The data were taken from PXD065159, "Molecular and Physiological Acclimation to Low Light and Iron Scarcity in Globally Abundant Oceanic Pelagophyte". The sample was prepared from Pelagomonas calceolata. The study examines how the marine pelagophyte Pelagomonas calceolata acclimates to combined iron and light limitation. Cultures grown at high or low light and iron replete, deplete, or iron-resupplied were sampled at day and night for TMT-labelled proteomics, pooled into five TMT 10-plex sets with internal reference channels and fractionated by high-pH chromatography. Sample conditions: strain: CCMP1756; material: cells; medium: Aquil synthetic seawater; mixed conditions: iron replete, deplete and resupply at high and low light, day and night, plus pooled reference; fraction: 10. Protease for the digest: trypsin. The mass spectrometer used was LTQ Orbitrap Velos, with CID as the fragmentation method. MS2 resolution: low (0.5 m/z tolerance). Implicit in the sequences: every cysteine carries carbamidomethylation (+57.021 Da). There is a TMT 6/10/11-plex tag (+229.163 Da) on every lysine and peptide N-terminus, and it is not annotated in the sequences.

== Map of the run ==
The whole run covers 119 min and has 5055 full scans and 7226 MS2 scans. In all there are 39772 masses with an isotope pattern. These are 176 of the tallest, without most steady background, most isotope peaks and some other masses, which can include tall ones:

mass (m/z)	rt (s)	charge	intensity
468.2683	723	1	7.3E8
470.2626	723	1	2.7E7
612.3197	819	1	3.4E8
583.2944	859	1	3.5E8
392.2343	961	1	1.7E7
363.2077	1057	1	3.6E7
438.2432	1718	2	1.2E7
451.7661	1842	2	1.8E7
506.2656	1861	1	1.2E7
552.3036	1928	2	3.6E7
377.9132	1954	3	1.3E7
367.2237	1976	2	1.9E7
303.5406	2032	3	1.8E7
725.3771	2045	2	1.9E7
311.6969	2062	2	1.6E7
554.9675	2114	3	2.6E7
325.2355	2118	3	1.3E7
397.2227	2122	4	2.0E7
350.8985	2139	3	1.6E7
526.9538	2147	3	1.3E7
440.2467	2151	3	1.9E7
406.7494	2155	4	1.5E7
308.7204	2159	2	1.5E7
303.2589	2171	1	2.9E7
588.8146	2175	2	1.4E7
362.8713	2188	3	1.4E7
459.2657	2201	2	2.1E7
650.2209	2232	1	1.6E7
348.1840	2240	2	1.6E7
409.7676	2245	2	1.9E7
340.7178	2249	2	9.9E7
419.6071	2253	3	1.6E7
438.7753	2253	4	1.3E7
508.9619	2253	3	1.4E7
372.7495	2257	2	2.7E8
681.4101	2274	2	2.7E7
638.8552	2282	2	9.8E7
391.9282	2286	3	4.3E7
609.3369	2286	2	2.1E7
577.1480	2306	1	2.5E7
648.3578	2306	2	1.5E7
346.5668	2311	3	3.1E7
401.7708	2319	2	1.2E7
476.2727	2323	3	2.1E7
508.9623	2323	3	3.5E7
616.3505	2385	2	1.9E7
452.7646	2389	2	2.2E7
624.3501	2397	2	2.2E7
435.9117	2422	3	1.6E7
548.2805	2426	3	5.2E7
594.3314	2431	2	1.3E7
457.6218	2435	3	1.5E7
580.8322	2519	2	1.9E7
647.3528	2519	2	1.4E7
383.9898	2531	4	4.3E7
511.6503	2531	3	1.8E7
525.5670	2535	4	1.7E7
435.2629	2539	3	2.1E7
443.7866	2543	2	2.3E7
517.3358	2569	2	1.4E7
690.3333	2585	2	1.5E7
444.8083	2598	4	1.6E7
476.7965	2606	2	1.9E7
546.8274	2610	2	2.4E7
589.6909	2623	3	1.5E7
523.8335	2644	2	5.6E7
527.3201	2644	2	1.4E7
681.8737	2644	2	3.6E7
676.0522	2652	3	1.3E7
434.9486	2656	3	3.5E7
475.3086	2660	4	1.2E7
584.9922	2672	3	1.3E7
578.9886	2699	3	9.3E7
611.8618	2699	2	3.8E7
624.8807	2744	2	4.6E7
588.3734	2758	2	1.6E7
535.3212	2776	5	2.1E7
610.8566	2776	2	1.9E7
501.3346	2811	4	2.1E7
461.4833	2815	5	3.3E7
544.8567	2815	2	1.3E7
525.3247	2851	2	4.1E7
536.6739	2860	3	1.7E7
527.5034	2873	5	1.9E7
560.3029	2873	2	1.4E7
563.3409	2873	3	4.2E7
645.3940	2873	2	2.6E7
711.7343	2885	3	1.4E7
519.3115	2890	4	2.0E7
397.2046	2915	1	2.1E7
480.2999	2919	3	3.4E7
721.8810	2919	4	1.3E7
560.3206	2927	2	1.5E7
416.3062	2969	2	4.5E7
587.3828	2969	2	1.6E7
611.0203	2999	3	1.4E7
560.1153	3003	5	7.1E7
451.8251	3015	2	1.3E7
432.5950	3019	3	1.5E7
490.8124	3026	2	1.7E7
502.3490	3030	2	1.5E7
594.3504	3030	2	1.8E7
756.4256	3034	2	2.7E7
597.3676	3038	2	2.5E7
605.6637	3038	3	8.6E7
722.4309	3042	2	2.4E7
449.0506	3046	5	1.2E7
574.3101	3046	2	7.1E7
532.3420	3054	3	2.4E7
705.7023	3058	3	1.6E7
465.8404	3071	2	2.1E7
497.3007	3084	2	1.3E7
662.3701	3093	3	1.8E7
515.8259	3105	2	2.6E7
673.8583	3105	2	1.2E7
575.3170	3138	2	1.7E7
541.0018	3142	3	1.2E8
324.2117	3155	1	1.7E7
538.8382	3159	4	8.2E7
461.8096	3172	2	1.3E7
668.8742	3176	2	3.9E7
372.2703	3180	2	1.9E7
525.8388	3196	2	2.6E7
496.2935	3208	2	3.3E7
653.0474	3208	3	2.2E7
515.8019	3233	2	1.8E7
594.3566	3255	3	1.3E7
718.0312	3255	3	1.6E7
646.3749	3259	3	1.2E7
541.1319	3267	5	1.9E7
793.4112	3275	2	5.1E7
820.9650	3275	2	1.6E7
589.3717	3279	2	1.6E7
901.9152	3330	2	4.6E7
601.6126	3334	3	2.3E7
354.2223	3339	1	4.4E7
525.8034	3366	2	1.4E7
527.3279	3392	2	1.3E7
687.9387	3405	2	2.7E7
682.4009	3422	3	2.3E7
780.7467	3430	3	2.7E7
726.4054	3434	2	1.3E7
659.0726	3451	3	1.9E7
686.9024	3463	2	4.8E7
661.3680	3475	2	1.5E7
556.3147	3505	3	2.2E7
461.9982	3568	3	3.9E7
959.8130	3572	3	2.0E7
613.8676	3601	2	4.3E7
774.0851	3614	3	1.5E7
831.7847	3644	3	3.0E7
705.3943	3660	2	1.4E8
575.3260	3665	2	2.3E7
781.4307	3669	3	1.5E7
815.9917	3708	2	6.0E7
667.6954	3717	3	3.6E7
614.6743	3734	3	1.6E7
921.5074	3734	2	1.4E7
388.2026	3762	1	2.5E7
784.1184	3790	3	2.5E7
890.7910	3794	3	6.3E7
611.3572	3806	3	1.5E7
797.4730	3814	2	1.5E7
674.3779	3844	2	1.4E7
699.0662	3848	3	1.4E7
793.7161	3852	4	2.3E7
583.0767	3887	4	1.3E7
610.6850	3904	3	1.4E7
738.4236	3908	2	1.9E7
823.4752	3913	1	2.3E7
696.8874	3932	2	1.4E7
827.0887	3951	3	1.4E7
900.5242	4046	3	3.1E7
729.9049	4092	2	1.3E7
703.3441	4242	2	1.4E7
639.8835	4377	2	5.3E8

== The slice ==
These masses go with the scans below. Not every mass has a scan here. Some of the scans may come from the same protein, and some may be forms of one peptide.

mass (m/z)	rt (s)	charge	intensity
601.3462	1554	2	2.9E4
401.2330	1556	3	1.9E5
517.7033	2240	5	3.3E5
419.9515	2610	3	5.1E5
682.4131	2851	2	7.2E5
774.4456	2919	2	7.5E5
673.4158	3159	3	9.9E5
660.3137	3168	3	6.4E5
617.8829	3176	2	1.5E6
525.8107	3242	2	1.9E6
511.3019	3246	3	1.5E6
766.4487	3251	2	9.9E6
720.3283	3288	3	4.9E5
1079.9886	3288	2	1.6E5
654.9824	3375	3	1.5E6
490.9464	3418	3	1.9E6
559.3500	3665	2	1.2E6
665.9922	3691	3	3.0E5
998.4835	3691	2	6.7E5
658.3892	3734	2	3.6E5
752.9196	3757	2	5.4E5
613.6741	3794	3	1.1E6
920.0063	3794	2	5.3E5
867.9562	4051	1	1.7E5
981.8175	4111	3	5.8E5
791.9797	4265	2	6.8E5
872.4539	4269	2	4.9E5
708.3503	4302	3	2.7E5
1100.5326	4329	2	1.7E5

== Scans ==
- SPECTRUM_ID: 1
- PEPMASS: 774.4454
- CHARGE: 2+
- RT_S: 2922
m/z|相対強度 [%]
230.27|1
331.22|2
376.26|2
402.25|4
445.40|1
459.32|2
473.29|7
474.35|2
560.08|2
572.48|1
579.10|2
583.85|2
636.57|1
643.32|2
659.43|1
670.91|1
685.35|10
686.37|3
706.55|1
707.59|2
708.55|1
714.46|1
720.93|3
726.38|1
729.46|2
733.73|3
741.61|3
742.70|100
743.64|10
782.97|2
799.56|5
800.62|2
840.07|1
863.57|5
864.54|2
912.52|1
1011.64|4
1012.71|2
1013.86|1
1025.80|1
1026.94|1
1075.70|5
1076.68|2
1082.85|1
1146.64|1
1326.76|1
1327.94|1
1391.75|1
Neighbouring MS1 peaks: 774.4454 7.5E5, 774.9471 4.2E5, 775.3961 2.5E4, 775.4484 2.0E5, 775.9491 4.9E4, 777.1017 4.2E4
Explained peaks: y1 +K 376.26, y6 863.57, y8 +PD 1075.70, b2 +TA 402.25, b3 +A 473.29, b5 +PD 685.35, b8 +GVA 912.52, b3 iso1 474.35, b5 iso1 686.37, y6 iso1 864.54, y8 iso1 1076.68
Call: TAAPDGVALM[Oxidation]K
Match confidence: 99%

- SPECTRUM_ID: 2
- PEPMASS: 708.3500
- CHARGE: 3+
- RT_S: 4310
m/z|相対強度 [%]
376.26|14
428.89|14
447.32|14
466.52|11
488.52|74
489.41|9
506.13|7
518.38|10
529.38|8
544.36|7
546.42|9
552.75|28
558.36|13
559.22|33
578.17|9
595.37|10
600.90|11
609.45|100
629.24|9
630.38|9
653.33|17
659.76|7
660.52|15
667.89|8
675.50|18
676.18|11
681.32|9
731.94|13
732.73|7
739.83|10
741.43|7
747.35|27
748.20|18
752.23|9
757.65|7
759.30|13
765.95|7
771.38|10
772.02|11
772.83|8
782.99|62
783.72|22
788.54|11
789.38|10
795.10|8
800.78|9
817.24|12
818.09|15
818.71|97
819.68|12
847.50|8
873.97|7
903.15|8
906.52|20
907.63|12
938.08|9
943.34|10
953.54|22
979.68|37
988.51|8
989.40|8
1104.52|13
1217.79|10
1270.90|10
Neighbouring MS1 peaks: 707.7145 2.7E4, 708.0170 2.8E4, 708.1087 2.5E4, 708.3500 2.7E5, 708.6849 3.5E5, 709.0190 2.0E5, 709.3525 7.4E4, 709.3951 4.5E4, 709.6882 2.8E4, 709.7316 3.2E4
Explained peaks: y6 559.22, y8 +EA 759.30, y9 +F 906.52, b5 847.50, b7 +EQ 1104.52, b8 2+ +I 609.45, b10 2+ +FE 747.35, b11 2+ +A 782.99, b12 2+ +A 818.71, b16 2+ 988.51, b16-H2O 2+ 979.68, y9 iso1 907.63
Call: LYDPEEQIFEAAPATAE
Match confidence: 90%

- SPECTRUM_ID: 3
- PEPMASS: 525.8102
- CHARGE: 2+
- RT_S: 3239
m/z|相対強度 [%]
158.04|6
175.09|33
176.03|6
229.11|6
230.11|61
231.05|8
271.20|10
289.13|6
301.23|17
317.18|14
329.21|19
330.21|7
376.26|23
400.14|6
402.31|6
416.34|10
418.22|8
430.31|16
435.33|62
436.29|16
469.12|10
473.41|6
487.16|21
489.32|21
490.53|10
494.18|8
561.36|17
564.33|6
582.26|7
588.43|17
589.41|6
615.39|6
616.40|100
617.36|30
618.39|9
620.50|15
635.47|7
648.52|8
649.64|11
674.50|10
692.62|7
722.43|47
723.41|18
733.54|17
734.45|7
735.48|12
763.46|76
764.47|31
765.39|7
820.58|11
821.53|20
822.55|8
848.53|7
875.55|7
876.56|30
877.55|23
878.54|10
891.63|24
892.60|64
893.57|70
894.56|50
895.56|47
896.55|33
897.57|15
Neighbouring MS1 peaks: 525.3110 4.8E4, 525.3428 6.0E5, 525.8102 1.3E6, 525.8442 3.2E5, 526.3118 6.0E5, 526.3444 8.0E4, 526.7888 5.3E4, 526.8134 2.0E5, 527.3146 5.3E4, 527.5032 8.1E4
Explained peaks: y1 +R 175.09, y3 +FL 435.33, y4 +E 564.33, y5 +A 635.47, y6 +S 722.43, b1 +V 329.21, b2 +S 416.34, b4 +AE 616.40, b5 +F 763.46, b6 +L 876.56, y1-NH3 158.04, y2-NH3 271.20, y3-NH3 418.22, a1 301.23, a4 588.43, a5 735.48, a6 848.53, y3 iso1 436.29, b4 iso1 617.36, y6 iso1 723.41, b5 iso1 764.47
Call: VSAEFLR
Match confidence: 99%

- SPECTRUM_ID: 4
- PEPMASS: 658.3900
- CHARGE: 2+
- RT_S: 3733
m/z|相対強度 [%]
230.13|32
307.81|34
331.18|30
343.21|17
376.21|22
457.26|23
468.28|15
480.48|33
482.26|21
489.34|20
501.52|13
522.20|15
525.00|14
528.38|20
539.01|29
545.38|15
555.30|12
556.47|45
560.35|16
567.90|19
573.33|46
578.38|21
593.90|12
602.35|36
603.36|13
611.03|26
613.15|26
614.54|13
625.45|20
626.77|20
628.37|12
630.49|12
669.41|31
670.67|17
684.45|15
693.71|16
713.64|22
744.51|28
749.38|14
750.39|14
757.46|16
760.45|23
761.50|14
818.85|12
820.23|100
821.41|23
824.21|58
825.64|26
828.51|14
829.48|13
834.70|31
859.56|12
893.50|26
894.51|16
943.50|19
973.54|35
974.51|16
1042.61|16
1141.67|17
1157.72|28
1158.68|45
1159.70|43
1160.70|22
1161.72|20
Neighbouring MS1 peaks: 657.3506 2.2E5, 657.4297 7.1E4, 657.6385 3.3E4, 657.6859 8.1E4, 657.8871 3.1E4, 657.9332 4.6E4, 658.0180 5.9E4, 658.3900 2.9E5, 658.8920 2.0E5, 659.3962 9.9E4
Explained peaks: y6 760.45, y7 +V 859.56, y8 +N 973.54, b1 +L 343.21, b2 +N 457.26, b3 +V 556.47, b4 +L 669.41, b6 +CN 943.50, b7 +V 1042.61, b8 +V 1141.67, a3 528.38, y6 iso1 761.50, y8 iso1 974.51
Call: LNVLCNVVR
Match confidence: 99%

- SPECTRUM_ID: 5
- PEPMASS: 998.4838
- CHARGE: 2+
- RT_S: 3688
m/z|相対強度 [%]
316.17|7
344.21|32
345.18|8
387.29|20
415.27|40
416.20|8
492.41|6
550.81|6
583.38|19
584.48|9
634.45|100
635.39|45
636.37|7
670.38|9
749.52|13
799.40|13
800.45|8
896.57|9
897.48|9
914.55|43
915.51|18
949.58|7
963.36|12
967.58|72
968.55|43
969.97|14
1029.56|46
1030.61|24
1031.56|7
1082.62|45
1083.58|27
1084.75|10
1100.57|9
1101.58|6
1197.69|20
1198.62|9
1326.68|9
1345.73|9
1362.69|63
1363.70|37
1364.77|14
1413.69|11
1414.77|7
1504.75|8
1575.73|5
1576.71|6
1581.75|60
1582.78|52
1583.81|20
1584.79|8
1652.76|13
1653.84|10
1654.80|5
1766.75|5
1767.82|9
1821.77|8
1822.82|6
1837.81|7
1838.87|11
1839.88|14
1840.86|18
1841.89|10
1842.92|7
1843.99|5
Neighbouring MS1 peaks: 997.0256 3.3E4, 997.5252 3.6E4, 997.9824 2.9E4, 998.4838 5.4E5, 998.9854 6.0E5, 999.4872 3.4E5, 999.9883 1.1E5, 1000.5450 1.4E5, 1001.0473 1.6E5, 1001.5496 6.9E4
Explained peaks: y4 492.41, y6 +AA 634.45, y7 +D 749.52, y8 +F 896.57, y9 +A 967.58, y10 +D 1082.62, y11 +D 1197.69, y12 +E 1326.68, y13 +S 1413.69, y15 +PA 1581.75, y16 +A 1652.76, b1 +N 344.21, b2 +A 415.27, b4 +PA 583.38, b5 +S 670.38, b6 +E 799.40, b7 +D 914.55, b8 +D 1029.56, b9 +A 1100.57, b11 +FD 1362.69, b13 +AA 1504.75, b14 +A 1575.73, b16 +FV 1821.77, y9-H2O 949.58, b11-NH3 1345.73, a1 316.17, a2 387.29, b2 iso1 416.20, b4 iso1 584.48, y6 iso1 635.39, b6 iso1 800.45, b7 iso1 915.51, y9 iso1 968.55, b8 iso1 1030.61, b9 iso1 1101.58, y11 iso1 1198.62, b11 iso1 1363.70, y13 iso1 1414.77, b14 iso1 1576.71, y15 iso1 1582.78, y16 iso1 1653.84, b16 iso1 1822.82
Call: NAPASEDDAFDAAAFVR
Match confidence: 99%

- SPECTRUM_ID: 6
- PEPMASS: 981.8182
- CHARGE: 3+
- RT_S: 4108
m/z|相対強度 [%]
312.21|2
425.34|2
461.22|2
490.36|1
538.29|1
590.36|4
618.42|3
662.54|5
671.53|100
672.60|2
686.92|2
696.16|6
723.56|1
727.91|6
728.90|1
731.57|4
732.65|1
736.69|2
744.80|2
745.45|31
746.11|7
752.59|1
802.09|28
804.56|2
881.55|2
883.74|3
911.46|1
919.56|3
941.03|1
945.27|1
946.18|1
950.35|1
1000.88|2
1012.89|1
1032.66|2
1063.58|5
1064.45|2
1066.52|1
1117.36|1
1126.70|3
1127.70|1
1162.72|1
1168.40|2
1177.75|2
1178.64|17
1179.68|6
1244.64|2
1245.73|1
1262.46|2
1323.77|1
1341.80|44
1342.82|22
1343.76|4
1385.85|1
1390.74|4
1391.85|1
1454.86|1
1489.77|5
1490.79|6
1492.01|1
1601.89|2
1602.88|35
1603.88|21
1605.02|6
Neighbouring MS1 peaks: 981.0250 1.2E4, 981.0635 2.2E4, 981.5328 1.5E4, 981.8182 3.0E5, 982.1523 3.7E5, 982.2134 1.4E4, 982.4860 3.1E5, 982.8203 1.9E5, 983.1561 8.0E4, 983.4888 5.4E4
Explained peaks: y5 590.36, y8 +DTI 919.56, y11 +PDL 1244.64, y12 +P 1341.80, y12 2+ 671.53, y13 +I 1454.86, y13 2+ 727.91, y16 2+ +PDV 883.74, b3 +FLQ 618.42, b7 1063.58, b8 +D 1178.64, b10 +PD 1390.74, b11 +V 1489.77, b11 2+ 745.45, b12 +I 1602.88, b12 2+ 802.09, y12-H2O 2+ 662.54, b7 iso1 1064.45, b8 iso1 1179.68, y11 iso1 1245.73, y12 iso1 1342.82, b10 iso1 1391.85, b11 iso1 1490.79, b12 iso1 1603.88
Call: FLQNSDEDPDVIPPDLDTIEGQTR
Match confidence: 99%

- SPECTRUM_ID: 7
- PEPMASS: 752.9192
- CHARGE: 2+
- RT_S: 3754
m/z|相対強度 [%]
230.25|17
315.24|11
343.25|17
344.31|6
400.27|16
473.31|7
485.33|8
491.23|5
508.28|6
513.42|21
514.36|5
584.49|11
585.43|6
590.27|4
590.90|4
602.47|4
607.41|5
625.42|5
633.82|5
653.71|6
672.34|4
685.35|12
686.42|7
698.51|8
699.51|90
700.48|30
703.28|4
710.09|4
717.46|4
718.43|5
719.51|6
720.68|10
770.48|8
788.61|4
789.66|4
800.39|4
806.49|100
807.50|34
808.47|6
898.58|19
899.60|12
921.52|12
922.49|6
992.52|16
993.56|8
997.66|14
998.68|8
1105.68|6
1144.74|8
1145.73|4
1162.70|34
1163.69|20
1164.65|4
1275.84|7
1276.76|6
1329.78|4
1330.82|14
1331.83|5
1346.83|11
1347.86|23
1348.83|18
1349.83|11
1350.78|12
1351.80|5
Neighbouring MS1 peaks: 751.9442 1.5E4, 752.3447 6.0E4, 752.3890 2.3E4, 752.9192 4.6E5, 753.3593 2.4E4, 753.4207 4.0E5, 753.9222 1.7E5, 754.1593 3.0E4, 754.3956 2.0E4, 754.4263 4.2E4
Explained peaks: y4 508.28, y5 +V 607.41, y7 +AQ 806.49, y8 +D 921.52, y9 +A 992.52, y10 +L 1105.68, y11 +G 1162.70, b2 +IG 400.27, b3 +L 513.42, b4 +A 584.49, b5 +D 699.51, b6 +A 770.48, b7 +Q 898.58, b8 +V 997.66, b9 +F 1144.74, b11 +GE 1330.82, y4-NH3 491.23, y5-NH3 590.27, y6-H2O 717.46, y6-NH3 718.43, y7-H2O 788.61, a1 315.24, a3 485.33, b1 or y3-H2O 343.25, b3 iso1 514.36, b5 iso1 700.48, y7 iso1 807.50, b7 iso1 899.60, y8 iso1 922.49, y9 iso1 993.56, b8 iso1 998.68, b9 iso1 1145.73, y11 iso1 1163.69, b11 iso1 1331.83
Call: IGLADAQVFGER
Match confidence: 99%

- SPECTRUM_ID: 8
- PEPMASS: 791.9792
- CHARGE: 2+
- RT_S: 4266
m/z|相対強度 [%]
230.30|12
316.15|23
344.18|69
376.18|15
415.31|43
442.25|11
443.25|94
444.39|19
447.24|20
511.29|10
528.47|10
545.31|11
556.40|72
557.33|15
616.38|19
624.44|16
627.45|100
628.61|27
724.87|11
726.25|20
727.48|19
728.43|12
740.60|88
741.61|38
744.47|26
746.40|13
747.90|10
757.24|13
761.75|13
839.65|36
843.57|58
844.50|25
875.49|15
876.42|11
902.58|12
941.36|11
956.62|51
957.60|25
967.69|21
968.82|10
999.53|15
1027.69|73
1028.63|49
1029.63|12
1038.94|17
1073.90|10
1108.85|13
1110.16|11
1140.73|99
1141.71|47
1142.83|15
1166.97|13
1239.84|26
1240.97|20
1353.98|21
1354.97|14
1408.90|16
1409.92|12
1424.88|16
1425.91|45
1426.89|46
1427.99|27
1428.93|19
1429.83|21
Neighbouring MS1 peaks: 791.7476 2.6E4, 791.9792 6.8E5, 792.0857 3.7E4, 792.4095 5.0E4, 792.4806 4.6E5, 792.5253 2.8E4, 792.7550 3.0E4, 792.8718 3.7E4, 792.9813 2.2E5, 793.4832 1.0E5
Explained peaks: y4 545.31, y5 +A 616.38, y6 +Q 744.47, y7 +V 843.57, y8 +I 956.62, y9 +A 1027.69, y10 +L 1140.73, y11 +V 1239.84, b1 +N 344.18, b2 +V 443.25, b3 +L 556.40, b4 +A 627.45, b5 +I 740.60, b6 +V 839.65, b7 +Q 967.69, b11 1408.90, a2 415.31, a3 528.47, b2 iso1 444.39, b3 iso1 557.33, b4 iso1 628.61, b5 iso1 741.61, y7 iso1 844.50, y8 iso1 957.60, b7 iso1 968.82, y9 iso1 1028.63, y10 iso1 1141.71, y11 iso1 1240.97, b11 iso1 1409.92
Call: NVLAIVQAQIER
Match confidence: 99%

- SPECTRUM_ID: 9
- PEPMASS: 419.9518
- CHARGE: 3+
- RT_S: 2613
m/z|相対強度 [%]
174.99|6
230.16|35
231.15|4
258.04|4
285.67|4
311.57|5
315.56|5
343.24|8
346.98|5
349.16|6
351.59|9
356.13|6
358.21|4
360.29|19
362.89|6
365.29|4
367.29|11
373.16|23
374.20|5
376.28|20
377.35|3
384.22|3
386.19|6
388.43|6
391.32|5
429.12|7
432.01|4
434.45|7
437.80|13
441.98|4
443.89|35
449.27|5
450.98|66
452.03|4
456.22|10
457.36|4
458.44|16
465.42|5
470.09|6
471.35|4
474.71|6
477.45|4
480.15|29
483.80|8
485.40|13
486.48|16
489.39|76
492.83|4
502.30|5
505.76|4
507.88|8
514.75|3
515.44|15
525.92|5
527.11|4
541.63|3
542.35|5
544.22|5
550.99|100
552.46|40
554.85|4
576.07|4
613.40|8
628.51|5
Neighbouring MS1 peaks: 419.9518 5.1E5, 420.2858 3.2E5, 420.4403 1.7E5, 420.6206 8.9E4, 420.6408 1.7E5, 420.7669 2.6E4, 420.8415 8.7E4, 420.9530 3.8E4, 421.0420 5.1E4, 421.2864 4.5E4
Explained peaks: nothing assigned
Call: none found

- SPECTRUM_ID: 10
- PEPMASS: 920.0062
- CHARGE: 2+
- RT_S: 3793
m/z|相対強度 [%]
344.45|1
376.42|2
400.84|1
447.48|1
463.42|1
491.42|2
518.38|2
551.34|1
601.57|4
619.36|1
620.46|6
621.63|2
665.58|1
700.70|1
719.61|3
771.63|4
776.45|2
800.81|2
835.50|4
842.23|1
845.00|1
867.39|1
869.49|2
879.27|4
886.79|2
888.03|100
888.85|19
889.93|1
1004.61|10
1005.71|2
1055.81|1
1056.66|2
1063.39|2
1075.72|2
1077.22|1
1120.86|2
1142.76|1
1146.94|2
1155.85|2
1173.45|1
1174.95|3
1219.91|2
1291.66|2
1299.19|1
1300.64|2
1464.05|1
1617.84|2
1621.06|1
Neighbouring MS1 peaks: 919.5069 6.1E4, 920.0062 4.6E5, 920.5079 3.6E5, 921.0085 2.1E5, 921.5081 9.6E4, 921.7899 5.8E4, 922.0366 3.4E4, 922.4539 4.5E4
Explained peaks: y1 +K 376.42, y2 +A 447.48, y6 835.50, y9 +GLD 1120.86, y10 +V 1219.91, b2 +NF 491.42, b3 +E 620.46, b4 +V 719.61, b7 +GLD 1004.61, b8 +A 1075.72, b9 +V 1174.95, y10-H2O 2+ 601.57, b3 iso1 621.63, b7 iso1 1005.71
Call: NFEVGLDAVM[Oxidation]AAK
Match confidence: 99%

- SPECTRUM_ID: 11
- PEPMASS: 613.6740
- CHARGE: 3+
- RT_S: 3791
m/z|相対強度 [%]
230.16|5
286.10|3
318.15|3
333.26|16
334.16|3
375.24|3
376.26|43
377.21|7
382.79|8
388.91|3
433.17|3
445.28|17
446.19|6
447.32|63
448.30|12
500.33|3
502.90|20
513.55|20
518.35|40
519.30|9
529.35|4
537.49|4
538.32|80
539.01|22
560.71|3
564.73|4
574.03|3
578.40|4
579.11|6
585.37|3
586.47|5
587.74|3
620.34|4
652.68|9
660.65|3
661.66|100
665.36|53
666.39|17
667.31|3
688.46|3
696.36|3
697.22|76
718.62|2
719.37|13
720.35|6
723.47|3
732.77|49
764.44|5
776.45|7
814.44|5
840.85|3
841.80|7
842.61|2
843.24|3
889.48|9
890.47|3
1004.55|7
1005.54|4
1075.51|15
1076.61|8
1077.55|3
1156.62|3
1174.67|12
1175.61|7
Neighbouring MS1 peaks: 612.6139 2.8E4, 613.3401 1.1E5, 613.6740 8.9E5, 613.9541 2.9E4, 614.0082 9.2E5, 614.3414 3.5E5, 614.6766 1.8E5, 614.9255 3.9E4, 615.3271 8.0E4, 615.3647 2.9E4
Same neutral mass as scan 10, at another charge and at about the same time. The peaks in common include scan 10's b3, b4, b7, b8, b9, y1 and y2.
Explained peaks: y1 +K 376.26, y2 +A 447.32, y3 +A 518.35, y4 +M[Oxidation] 665.36, y4 2+ 333.26, y5 +V 764.44, y5 2+ 382.79, y9 2+ 560.71, b3 +NFE 620.34, b4 +V 719.37, b5 +G 776.45, b6 +L 889.48, b6 2+ 445.28, b7 +D 1004.55, b7 2+ 502.90, b8 +A 1075.51, b8 2+ 538.32, b9 +V 1174.67, b10 2+ +M[Oxidation] 661.66, b11 2+ +A 697.22, b12 2+ +A 732.77, y3-H2O 500.33, b9-H2O 1156.62, y1 iso1 377.21, y2 iso1 448.30, y3 iso1 519.30, y4 iso1 666.39, b4 iso1 720.35, b6 iso1 890.47, b7 iso1 1005.54, b8 iso1 1076.61, b9 iso1 1175.61
Call: NFEVGLDAVM[Oxidation]AAK
Match confidence: 99%

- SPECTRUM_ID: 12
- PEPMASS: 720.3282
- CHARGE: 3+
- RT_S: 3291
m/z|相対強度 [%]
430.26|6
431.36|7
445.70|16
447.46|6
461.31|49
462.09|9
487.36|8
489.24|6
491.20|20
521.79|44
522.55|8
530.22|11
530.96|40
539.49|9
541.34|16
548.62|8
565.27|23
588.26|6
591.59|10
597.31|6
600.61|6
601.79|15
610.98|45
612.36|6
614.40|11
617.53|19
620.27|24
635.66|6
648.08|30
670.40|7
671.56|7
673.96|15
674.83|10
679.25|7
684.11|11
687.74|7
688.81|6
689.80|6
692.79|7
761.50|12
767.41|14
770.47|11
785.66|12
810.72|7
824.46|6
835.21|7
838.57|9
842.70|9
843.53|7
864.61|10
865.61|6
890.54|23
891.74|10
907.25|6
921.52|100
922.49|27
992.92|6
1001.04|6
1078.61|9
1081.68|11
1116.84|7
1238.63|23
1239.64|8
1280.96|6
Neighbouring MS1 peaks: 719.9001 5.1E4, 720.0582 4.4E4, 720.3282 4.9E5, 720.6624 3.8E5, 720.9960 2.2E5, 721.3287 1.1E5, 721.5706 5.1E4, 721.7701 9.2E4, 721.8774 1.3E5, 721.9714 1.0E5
Explained peaks: y4 491.20, y5 +E 620.27, y6 +F 767.41, y7 +G 824.46, y8 +P 921.52, y8 2+ 461.31, y9 2+ +C 541.34, b2 +AE 430.26, b4 +PS 614.40, b5 +F 761.50, b6 +E 890.54, b8 +ST 1078.61, b9 +C 1238.63, b12 2+ +PGF 770.47, b16 2+ 992.92, b8-H2O 2+ 530.96, b9-H2O 2+ 610.98, y8 iso1 922.49, b9 iso1 1239.64
Call: AEPSFESTCPGFEGQMR
Match confidence: 99%

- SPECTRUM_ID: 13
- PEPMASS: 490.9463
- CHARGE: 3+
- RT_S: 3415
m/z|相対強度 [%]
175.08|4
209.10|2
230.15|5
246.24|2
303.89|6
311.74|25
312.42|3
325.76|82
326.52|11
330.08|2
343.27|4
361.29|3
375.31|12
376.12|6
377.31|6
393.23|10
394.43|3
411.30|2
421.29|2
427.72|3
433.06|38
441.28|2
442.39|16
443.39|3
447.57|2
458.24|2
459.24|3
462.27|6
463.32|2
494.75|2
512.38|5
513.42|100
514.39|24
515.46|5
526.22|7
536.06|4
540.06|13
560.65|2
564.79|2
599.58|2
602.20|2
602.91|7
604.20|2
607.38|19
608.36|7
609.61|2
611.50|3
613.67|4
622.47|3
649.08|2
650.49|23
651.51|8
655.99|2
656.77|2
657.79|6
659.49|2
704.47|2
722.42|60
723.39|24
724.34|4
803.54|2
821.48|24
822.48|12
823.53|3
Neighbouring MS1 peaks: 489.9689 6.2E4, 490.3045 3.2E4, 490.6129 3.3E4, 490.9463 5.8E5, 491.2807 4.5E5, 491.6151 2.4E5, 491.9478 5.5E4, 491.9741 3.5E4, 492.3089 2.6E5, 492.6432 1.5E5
Explained peaks: y1 +R 175.08, y3 +FA 393.23, y5 +DV 607.38, y6 +D 722.42, y7 +V 821.48, y7 2+ 411.30, b1 +I 343.27, b2 +V 442.39, b3 +A 513.42, b4 +H 650.49, b4 2+ 325.76, b6 2+ +VD 433.06, b8 2+ +DV 540.06, b10 2+ +FA 649.08, b5 2+ or y3-H2O 375.31, b2 iso1 443.39, b3 iso1 514.39, y5 iso1 608.36, b4 iso1 651.51, y6 iso1 723.39, y7 iso1 822.48
Call: IVAHVDDVFAR
Match confidence: 99%

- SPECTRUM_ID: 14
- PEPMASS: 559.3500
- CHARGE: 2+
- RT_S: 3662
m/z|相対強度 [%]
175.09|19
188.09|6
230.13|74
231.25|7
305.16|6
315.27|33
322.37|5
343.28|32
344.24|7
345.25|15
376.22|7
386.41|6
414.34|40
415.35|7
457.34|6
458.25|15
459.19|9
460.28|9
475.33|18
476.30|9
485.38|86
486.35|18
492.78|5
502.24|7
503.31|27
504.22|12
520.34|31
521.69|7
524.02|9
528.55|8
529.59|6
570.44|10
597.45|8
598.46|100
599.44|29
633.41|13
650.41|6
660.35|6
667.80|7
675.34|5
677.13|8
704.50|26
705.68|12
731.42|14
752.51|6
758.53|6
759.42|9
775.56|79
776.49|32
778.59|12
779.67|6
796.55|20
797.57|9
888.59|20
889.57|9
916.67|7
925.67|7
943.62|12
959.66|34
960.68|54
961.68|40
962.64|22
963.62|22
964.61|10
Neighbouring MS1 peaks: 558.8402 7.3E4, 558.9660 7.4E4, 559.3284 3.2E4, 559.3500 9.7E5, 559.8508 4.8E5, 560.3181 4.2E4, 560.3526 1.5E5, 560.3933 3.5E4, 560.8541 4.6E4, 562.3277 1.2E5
Explained peaks: y1 +R 175.09, y2 +F 322.37, y4 +PT 520.34, y5 +L 633.41, y6 +A 704.50, y7 +A 775.56, b1 +I 343.28, b2 +A 414.34, b3 +A 485.38, b4 +L 598.46, b6 +PT 796.55, b7 +F 943.62, y2-NH3 305.16, y4-H2O 502.24, y4-NH3 503.31, y7-NH3 758.53, b6-H2O 778.59, b7-H2O 925.67, a1 315.27, a2 386.41, a3 457.34, a4 570.44, b2 iso1 415.35, b3 iso1 486.35, y4-NH3 iso1 504.22, b4 iso1 599.44, y6 iso1 705.68, y7 iso1 776.49, b6-H2O iso1 779.67, b6 iso1 797.57
Call: IAALPTFR
Match confidence: 99%

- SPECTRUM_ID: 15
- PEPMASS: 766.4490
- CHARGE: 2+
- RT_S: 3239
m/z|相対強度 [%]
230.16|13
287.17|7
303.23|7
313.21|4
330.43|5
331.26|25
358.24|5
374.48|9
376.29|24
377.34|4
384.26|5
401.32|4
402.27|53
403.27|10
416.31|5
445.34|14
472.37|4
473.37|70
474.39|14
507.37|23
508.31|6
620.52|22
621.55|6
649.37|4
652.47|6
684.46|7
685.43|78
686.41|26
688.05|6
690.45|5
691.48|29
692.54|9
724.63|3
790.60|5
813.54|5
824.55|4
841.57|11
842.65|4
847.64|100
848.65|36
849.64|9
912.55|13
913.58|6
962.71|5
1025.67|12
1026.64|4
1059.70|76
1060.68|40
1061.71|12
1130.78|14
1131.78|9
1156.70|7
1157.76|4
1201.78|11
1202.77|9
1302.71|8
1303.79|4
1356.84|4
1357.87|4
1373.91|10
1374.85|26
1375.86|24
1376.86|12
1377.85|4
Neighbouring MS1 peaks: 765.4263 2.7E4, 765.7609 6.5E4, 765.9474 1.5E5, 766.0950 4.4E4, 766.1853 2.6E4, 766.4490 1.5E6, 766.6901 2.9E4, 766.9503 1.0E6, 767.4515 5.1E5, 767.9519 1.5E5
Against scan 1, this peptide measures about 15.99 Da lighter. The peaks in common include scan 1's b2, b3, b5, b8 and y1. Shifted by that mass: scan 1's y6 to 847.64, y8 to 1059.70.
Explained peaks: y1 +K 376.29, y2 +M 507.37, y3 +L 620.52, y4 +A 691.48, y5 +V 790.60, y6 +G 847.64, y7 +D 962.71, y8 +P 1059.70, y9 +A 1130.78, y10 +A 1201.78, b1 +T 331.26, b2 +A 402.27, b3 +A 473.37, b5 +PD 685.43, b7 +GV 841.57, b8 +A 912.55, b9 +L 1025.67, b10 +M 1156.70, b2-H2O 384.26, b7-NH3 824.55, a1 303.23, a3 445.34, a7 813.54, y1 iso1 377.34, b2 iso1 403.27, b3 iso1 474.39, y2 iso1 508.31, y3 iso1 621.55, b5 iso1 686.41, y4 iso1 692.54, b7 iso1 842.65, y6 iso1 848.65, b8 iso1 913.58, b9 iso1 1026.64, y8 iso1 1060.68, y9 iso1 1131.78, b10 iso1 1157.76, y10 iso1 1202.77
Call: TAAPDGVALMK
Match confidence: 99%

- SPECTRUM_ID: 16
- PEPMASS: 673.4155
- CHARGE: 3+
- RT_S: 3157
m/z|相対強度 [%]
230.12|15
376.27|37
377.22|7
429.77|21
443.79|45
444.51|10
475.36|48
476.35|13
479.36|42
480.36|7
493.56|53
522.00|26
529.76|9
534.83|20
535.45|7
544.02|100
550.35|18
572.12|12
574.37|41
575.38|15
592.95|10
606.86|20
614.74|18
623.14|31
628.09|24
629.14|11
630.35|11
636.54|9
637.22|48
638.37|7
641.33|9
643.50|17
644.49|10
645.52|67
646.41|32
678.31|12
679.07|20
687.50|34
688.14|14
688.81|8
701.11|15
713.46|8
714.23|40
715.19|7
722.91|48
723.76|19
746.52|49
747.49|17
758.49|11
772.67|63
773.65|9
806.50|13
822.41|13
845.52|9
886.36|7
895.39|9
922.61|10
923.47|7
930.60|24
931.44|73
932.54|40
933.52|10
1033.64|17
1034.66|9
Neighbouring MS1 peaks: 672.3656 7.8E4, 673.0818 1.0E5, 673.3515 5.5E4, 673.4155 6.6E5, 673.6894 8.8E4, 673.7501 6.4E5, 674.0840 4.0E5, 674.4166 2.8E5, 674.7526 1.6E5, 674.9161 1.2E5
Explained peaks: y1 +K 376.27, y2 +V 475.36, y3 +V 574.37, y4 +A 645.52, y5 +T 746.52, y7 +TW 1033.64, y10 2+ +NQV 688.14, b3 +GKN 758.49, b4 2+ +Q 443.79, b5 2+ +V 493.56, b6 2+ +T 544.02, b7 2+ +W 637.22, b8 2+ +T 687.50, b9 2+ +A 722.91, b10 2+ +V 772.67, b6-H2O 2+ 534.83, b7-H2O 2+ 628.09, y1 iso1 377.22, y2 iso1 476.35, y3 iso1 575.38, y4 iso1 646.41, y5 iso1 747.49, y7 iso1 1034.66
Call: GKNQVTWTAVVK
Match confidence: 99%

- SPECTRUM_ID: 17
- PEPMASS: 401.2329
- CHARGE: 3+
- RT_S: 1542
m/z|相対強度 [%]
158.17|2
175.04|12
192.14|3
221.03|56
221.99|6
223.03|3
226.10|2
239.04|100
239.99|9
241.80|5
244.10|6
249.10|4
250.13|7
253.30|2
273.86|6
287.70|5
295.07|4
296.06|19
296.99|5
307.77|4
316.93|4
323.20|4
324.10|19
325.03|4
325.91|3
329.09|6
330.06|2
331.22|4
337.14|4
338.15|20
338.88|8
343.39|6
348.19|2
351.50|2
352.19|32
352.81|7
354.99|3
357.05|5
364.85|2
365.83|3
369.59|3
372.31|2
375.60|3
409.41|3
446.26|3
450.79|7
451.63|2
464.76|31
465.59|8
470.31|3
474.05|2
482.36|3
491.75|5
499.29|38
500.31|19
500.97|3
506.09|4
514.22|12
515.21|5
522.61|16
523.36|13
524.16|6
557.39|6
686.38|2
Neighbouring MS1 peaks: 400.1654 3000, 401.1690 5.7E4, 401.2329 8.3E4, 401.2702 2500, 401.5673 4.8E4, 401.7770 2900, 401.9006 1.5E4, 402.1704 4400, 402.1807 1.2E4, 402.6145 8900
Explained peaks: y1 +R 175.04, y4 +PQV 499.29, b1 +T 331.22, b4 2+ +RSE 352.19, b6 2+ +PQ 464.76, b7 2+ +V 514.22
Call: TRSEPQVR
Match confidence: 85%

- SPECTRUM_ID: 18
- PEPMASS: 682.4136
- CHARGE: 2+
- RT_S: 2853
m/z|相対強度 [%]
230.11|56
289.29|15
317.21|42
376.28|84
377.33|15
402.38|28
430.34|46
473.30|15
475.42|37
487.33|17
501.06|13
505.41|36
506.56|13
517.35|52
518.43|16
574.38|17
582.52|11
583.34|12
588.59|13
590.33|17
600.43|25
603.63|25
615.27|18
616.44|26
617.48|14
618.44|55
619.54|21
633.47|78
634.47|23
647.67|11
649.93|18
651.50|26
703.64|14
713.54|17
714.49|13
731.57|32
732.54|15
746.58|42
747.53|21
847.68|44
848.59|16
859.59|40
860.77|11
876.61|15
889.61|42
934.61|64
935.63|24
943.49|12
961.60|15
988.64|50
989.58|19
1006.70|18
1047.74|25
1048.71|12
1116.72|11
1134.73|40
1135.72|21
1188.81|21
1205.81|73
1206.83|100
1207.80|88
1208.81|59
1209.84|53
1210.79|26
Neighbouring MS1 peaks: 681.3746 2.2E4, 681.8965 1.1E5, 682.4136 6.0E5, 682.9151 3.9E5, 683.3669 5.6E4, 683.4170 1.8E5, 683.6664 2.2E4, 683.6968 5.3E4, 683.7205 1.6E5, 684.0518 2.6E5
Explained peaks: y1 +K 376.28, y2 +E 505.41, y3 +Q 633.47, y4 +I 746.58, y5 +T 847.68, y6 +S 934.61, y7 +L 1047.74, b1 +S 317.21, b2 +L 430.34, b3 +S 517.35, b4 +T 618.44, b5 +I 731.57, b6 +Q 859.59, b7 +E 988.64, y3-NH3 616.44, b4-H2O 600.43, b5-H2O 713.54, a1 289.29, a2 402.38, y1 iso1 377.33, y2 iso1 506.56, b3 iso1 518.43, b4 iso1 619.54, y3 iso1 634.47, b5 iso1 732.54, y4 iso1 747.53, y5 iso1 848.59, b6 iso1 860.77, y6 iso1 935.63, b7 iso1 989.58, y7 iso1 1048.71
Call: SLSTIQEK
Match confidence: 99%

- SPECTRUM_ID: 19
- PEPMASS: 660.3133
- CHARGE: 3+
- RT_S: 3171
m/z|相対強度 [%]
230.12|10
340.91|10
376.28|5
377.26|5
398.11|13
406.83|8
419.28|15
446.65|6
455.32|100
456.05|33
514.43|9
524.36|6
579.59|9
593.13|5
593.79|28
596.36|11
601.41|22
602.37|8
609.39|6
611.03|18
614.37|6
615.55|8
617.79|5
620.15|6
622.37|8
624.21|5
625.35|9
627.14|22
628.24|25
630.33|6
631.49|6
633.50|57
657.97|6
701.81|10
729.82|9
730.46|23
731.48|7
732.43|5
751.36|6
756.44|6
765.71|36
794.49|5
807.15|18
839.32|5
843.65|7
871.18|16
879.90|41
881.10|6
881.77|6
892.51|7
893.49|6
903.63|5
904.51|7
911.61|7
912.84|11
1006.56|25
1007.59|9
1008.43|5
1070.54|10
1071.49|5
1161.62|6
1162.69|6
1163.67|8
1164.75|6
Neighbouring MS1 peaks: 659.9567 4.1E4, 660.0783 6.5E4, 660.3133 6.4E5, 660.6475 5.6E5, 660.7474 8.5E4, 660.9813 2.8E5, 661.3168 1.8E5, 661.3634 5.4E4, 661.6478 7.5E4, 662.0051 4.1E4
Explained peaks: y9 1070.54, b2 +FF 524.36, b3 2+ +R 340.91, b5 2+ +ND 455.32, b8 2+ +FEE 657.97, b9 2+ +S 701.81, b10 2+ +G 729.82, b11 2+ +A 765.71, b5-NH3 892.51, y7 2+ or b4 2+ 398.11, y9 iso1 1071.49
Call: FFRNDFEESGAM[Oxidation]QR
Match confidence: 98%

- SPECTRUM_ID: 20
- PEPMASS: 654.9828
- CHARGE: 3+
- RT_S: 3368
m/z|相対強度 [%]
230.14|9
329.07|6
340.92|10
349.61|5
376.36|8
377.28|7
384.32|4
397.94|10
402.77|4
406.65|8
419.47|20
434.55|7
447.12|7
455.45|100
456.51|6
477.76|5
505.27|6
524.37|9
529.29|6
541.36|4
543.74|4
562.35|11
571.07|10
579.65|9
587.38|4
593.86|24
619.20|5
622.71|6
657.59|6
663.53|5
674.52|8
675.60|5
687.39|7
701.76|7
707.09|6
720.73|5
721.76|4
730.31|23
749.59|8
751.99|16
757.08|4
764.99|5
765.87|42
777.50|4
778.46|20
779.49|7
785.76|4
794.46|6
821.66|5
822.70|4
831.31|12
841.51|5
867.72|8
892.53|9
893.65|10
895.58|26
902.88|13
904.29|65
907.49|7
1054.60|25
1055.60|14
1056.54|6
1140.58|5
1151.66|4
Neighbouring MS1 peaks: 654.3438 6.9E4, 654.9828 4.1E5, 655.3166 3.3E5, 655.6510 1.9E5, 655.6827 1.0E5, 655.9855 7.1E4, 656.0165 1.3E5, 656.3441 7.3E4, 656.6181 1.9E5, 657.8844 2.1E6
Compared with scan 19, this peptide measures about 15.99 Da lighter. Shared peaks include scan 19's b2, b3 2+, b5 2+ and b10 2+. Shifted by that mass: scan 19's y9 to 1054.60.
Explained peaks: y4 505.27, y5 +G 562.35, y7 +ES 778.46, y8 +E 907.49, y9 +F 1054.60, b2 +FF 524.37, b3 2+ +R 340.92, b4 +N 794.46, b4 2+ 397.94, b5 2+ +D 455.45, b10 2+ 730.31, b12 2+ +AM 831.31, b3-NH3 663.53, b4-NH3 777.50, b5-NH3 892.53, y7 iso1 779.49, y9 iso1 1055.60
Call: FFRNDFEESGAMQR
Match confidence: 99%

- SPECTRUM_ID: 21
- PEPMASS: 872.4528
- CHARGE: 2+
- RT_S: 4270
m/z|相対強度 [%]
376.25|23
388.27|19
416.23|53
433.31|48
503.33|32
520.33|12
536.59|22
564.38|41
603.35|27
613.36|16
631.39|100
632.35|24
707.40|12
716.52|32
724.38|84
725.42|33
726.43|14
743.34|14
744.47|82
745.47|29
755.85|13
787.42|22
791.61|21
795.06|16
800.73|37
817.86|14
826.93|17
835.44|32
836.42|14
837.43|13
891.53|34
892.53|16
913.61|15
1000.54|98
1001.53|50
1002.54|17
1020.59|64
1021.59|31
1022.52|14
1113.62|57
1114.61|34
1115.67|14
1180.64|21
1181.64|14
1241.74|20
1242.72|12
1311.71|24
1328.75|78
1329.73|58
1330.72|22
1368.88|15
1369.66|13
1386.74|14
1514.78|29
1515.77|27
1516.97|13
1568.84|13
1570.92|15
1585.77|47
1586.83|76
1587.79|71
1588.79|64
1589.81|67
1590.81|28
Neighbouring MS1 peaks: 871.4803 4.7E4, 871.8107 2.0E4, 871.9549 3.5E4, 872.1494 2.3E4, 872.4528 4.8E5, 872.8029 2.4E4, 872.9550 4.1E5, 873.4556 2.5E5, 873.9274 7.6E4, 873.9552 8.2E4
Explained peaks: y1 +K 376.25, y2 +G 433.31, y3 +M 564.38, y4 +C 724.38, y6 +FE 1000.54, y7 +L 1113.62, y8 +Q 1241.74, y9 +S 1328.75, b1 +W 416.23, b2 +S 503.33, b3 +Q 631.39, b4 +L 744.47, b5 +F 891.53, b6 +E 1020.59, b7 +C 1180.64, y4-NH3 707.40, b3-H2O 613.36, a1 388.27, a3 603.35, b8 or y9-NH3 1311.71, b3 iso1 632.35, y4 iso1 725.42, b4 iso1 745.47, b5 iso1 892.53, y6 iso1 1001.53, b6 iso1 1021.59, y7 iso1 1114.61, b7 iso1 1181.64, y8 iso1 1242.72, y9 iso1 1329.73
Call: WSQLFECMGK
Match confidence: 99%

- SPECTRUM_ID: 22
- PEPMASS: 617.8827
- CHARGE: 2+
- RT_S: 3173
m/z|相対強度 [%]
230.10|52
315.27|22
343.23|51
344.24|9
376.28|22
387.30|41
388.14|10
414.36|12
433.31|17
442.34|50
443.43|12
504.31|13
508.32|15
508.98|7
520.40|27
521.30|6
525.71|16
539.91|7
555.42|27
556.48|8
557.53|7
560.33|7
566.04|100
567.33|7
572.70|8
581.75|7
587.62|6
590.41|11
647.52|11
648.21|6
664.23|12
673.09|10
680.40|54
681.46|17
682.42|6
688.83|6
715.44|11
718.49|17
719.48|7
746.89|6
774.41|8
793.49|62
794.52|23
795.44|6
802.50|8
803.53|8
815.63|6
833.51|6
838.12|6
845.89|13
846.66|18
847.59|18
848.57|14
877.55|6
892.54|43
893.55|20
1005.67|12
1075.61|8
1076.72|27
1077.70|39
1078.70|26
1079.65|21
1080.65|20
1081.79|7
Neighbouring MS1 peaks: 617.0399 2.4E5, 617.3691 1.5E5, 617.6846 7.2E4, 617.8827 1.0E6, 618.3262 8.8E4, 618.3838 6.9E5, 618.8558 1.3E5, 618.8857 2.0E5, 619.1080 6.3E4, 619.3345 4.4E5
Explained peaks: y1 +K 376.28, y2 +G 433.31, y3 +S 520.40, y4 +C 680.40, y5 +L 793.49, y6 +V 892.54, b1 +L 343.23, b2 +V 442.34, b3 +L 555.42, b4 +C 715.44, b5 +S 802.50, a1 315.27, a2 414.36, a5 774.41, b2 iso1 443.43, y3 iso1 521.30, b3 iso1 556.48, y4 iso1 681.46, y5 iso1 794.52, y6 iso1 893.55
Call: LVLCSGK
Match confidence: 99%

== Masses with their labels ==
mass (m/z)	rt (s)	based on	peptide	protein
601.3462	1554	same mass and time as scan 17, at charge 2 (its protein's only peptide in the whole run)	TRSEPQVR	HTH myb-type domain-containing protein (A0A8J2T161) (rests on one peptide)
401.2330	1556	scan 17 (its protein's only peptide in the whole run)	TRSEPQVR	HTH myb-type domain-containing protein (A0A8J2T161) (rests on one peptide)
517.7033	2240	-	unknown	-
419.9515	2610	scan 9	unknown	-
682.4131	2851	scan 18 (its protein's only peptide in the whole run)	SLSTIQEK	Protein translocase subunit SecA (A0A7S4E7C7) (rests on one peptide)
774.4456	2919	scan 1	TAAPDGVALM[Oxidation]K	Uncharacterized protein (A0A8J2SZV4)
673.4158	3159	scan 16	GKNQVTWTAVVK	Uncharacterized protein (A0A8J2SZV4)
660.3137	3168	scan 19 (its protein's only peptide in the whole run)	FFRNDFEESGAM[Oxidation]QR	Vacuolar proton pump subunit B (A0A8J2S9T4) (rests on one peptide)
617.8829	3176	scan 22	LVLCSGK	2-oxoglutarate dehydrogenase, mitochondrial (A0A8J2WZW8)
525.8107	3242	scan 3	VSAEFLR	Uncharacterized protein (A0A8J2SJ09)
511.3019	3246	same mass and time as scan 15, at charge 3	TAAPDGVALMK	Uncharacterized protein (A0A8J2SZV4)
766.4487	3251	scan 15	TAAPDGVALMK	Uncharacterized protein (A0A8J2SZV4)
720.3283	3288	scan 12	AEPSFESTCPGFEGQMR	CSN8/PSMD8/EIF3K domain-containing protein (A0A7S3ZRY4)
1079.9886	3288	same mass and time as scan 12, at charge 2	AEPSFESTCPGFEGQMR	CSN8/PSMD8/EIF3K domain-containing protein (A0A7S3ZRY4)
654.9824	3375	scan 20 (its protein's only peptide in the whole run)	FFRNDFEESGAMQR	Vacuolar proton pump subunit B (A0A8J2S9T4) (rests on one peptide)
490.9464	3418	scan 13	IVAHVDDVFAR	2-oxoglutarate dehydrogenase, mitochondrial (A0A8J2WZW8)
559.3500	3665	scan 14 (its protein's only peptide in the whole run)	IAALPTFR	Uncharacterized protein (A0A7S4EA61) (rests on one peptide)
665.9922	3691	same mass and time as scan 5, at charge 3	NAPASEDDAFDAAAFVR	Uncharacterized protein (A0A8J2SJ09)
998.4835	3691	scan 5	NAPASEDDAFDAAAFVR	Uncharacterized protein (A0A8J2SJ09)
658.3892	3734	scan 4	LNVLCNVVR	2-oxoglutarate dehydrogenase, mitochondrial (A0A8J2WZW8)
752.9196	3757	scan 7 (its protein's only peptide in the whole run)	IGLADAQVFGER	Fe2OG dioxygenase domain-containing protein (A0A8J2S9S8) (rests on one peptide)
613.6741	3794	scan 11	NFEVGLDAVM[Oxidation]AAK	Aminotransferase class V domain-containing protein (A0A8J2WR20)
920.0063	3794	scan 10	NFEVGLDAVM[Oxidation]AAK	Aminotransferase class V domain-containing protein (A0A8J2WR20)
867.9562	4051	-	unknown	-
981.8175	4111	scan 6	FLQNSDEDPDVIPPDLDTIEGQTR	2-oxoglutarate dehydrogenase, mitochondrial (A0A8J2WZW8)
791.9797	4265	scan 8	NVLAIVQAQIER	Uncharacterized protein (A0A8J2SJ09)
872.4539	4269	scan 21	WSQLFECMGK	Aminotransferase class V domain-containing protein (A0A8J2WR20)
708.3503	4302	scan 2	LYDPEEQIFEAAPATAE	CSN8/PSMD8/EIF3K domain-containing protein (A0A7S3ZRY4)
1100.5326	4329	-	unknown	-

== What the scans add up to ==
- Scans 1, 15 and 16: 2 peptides of Uncharacterized protein (PECAL_5P14700, A0A8J2SZV4). These scans cover residues 18-28 and 95-106 of its 184 residues.
- Scans 2 and 12: 2 peptides of CSN8/PSMD8/EIF3K domain-containing protein (PCAL00307_LOCUS7020, A0A7S3ZRY4). These scans cover residues 129-145 and 221-237 of its 237 residues.
- Scans 3, 5 and 8: 3 peptides of Uncharacterized protein (PECAL_2P12070, A0A8J2SJ09). These scans cover residues 275-286, 300-306 and 315-331 of its 339 residues.
- Scans 4, 6, 13 and 22: 4 peptides of 2-oxoglutarate dehydrogenase, mitochondrial (PECAL_3P28870, A0A8J2WZW8). These scans cover residues 298-306, 547-557, 784-807 and 889-895 of its 1036 residues.
- Scans 10, 11 and 21: 2 peptides of Aminotransferase class V domain-containing protein (PECAL_5P17550, A0A8J2WR20). These scans cover residues 170-179 and 451-463 of its 465 residues.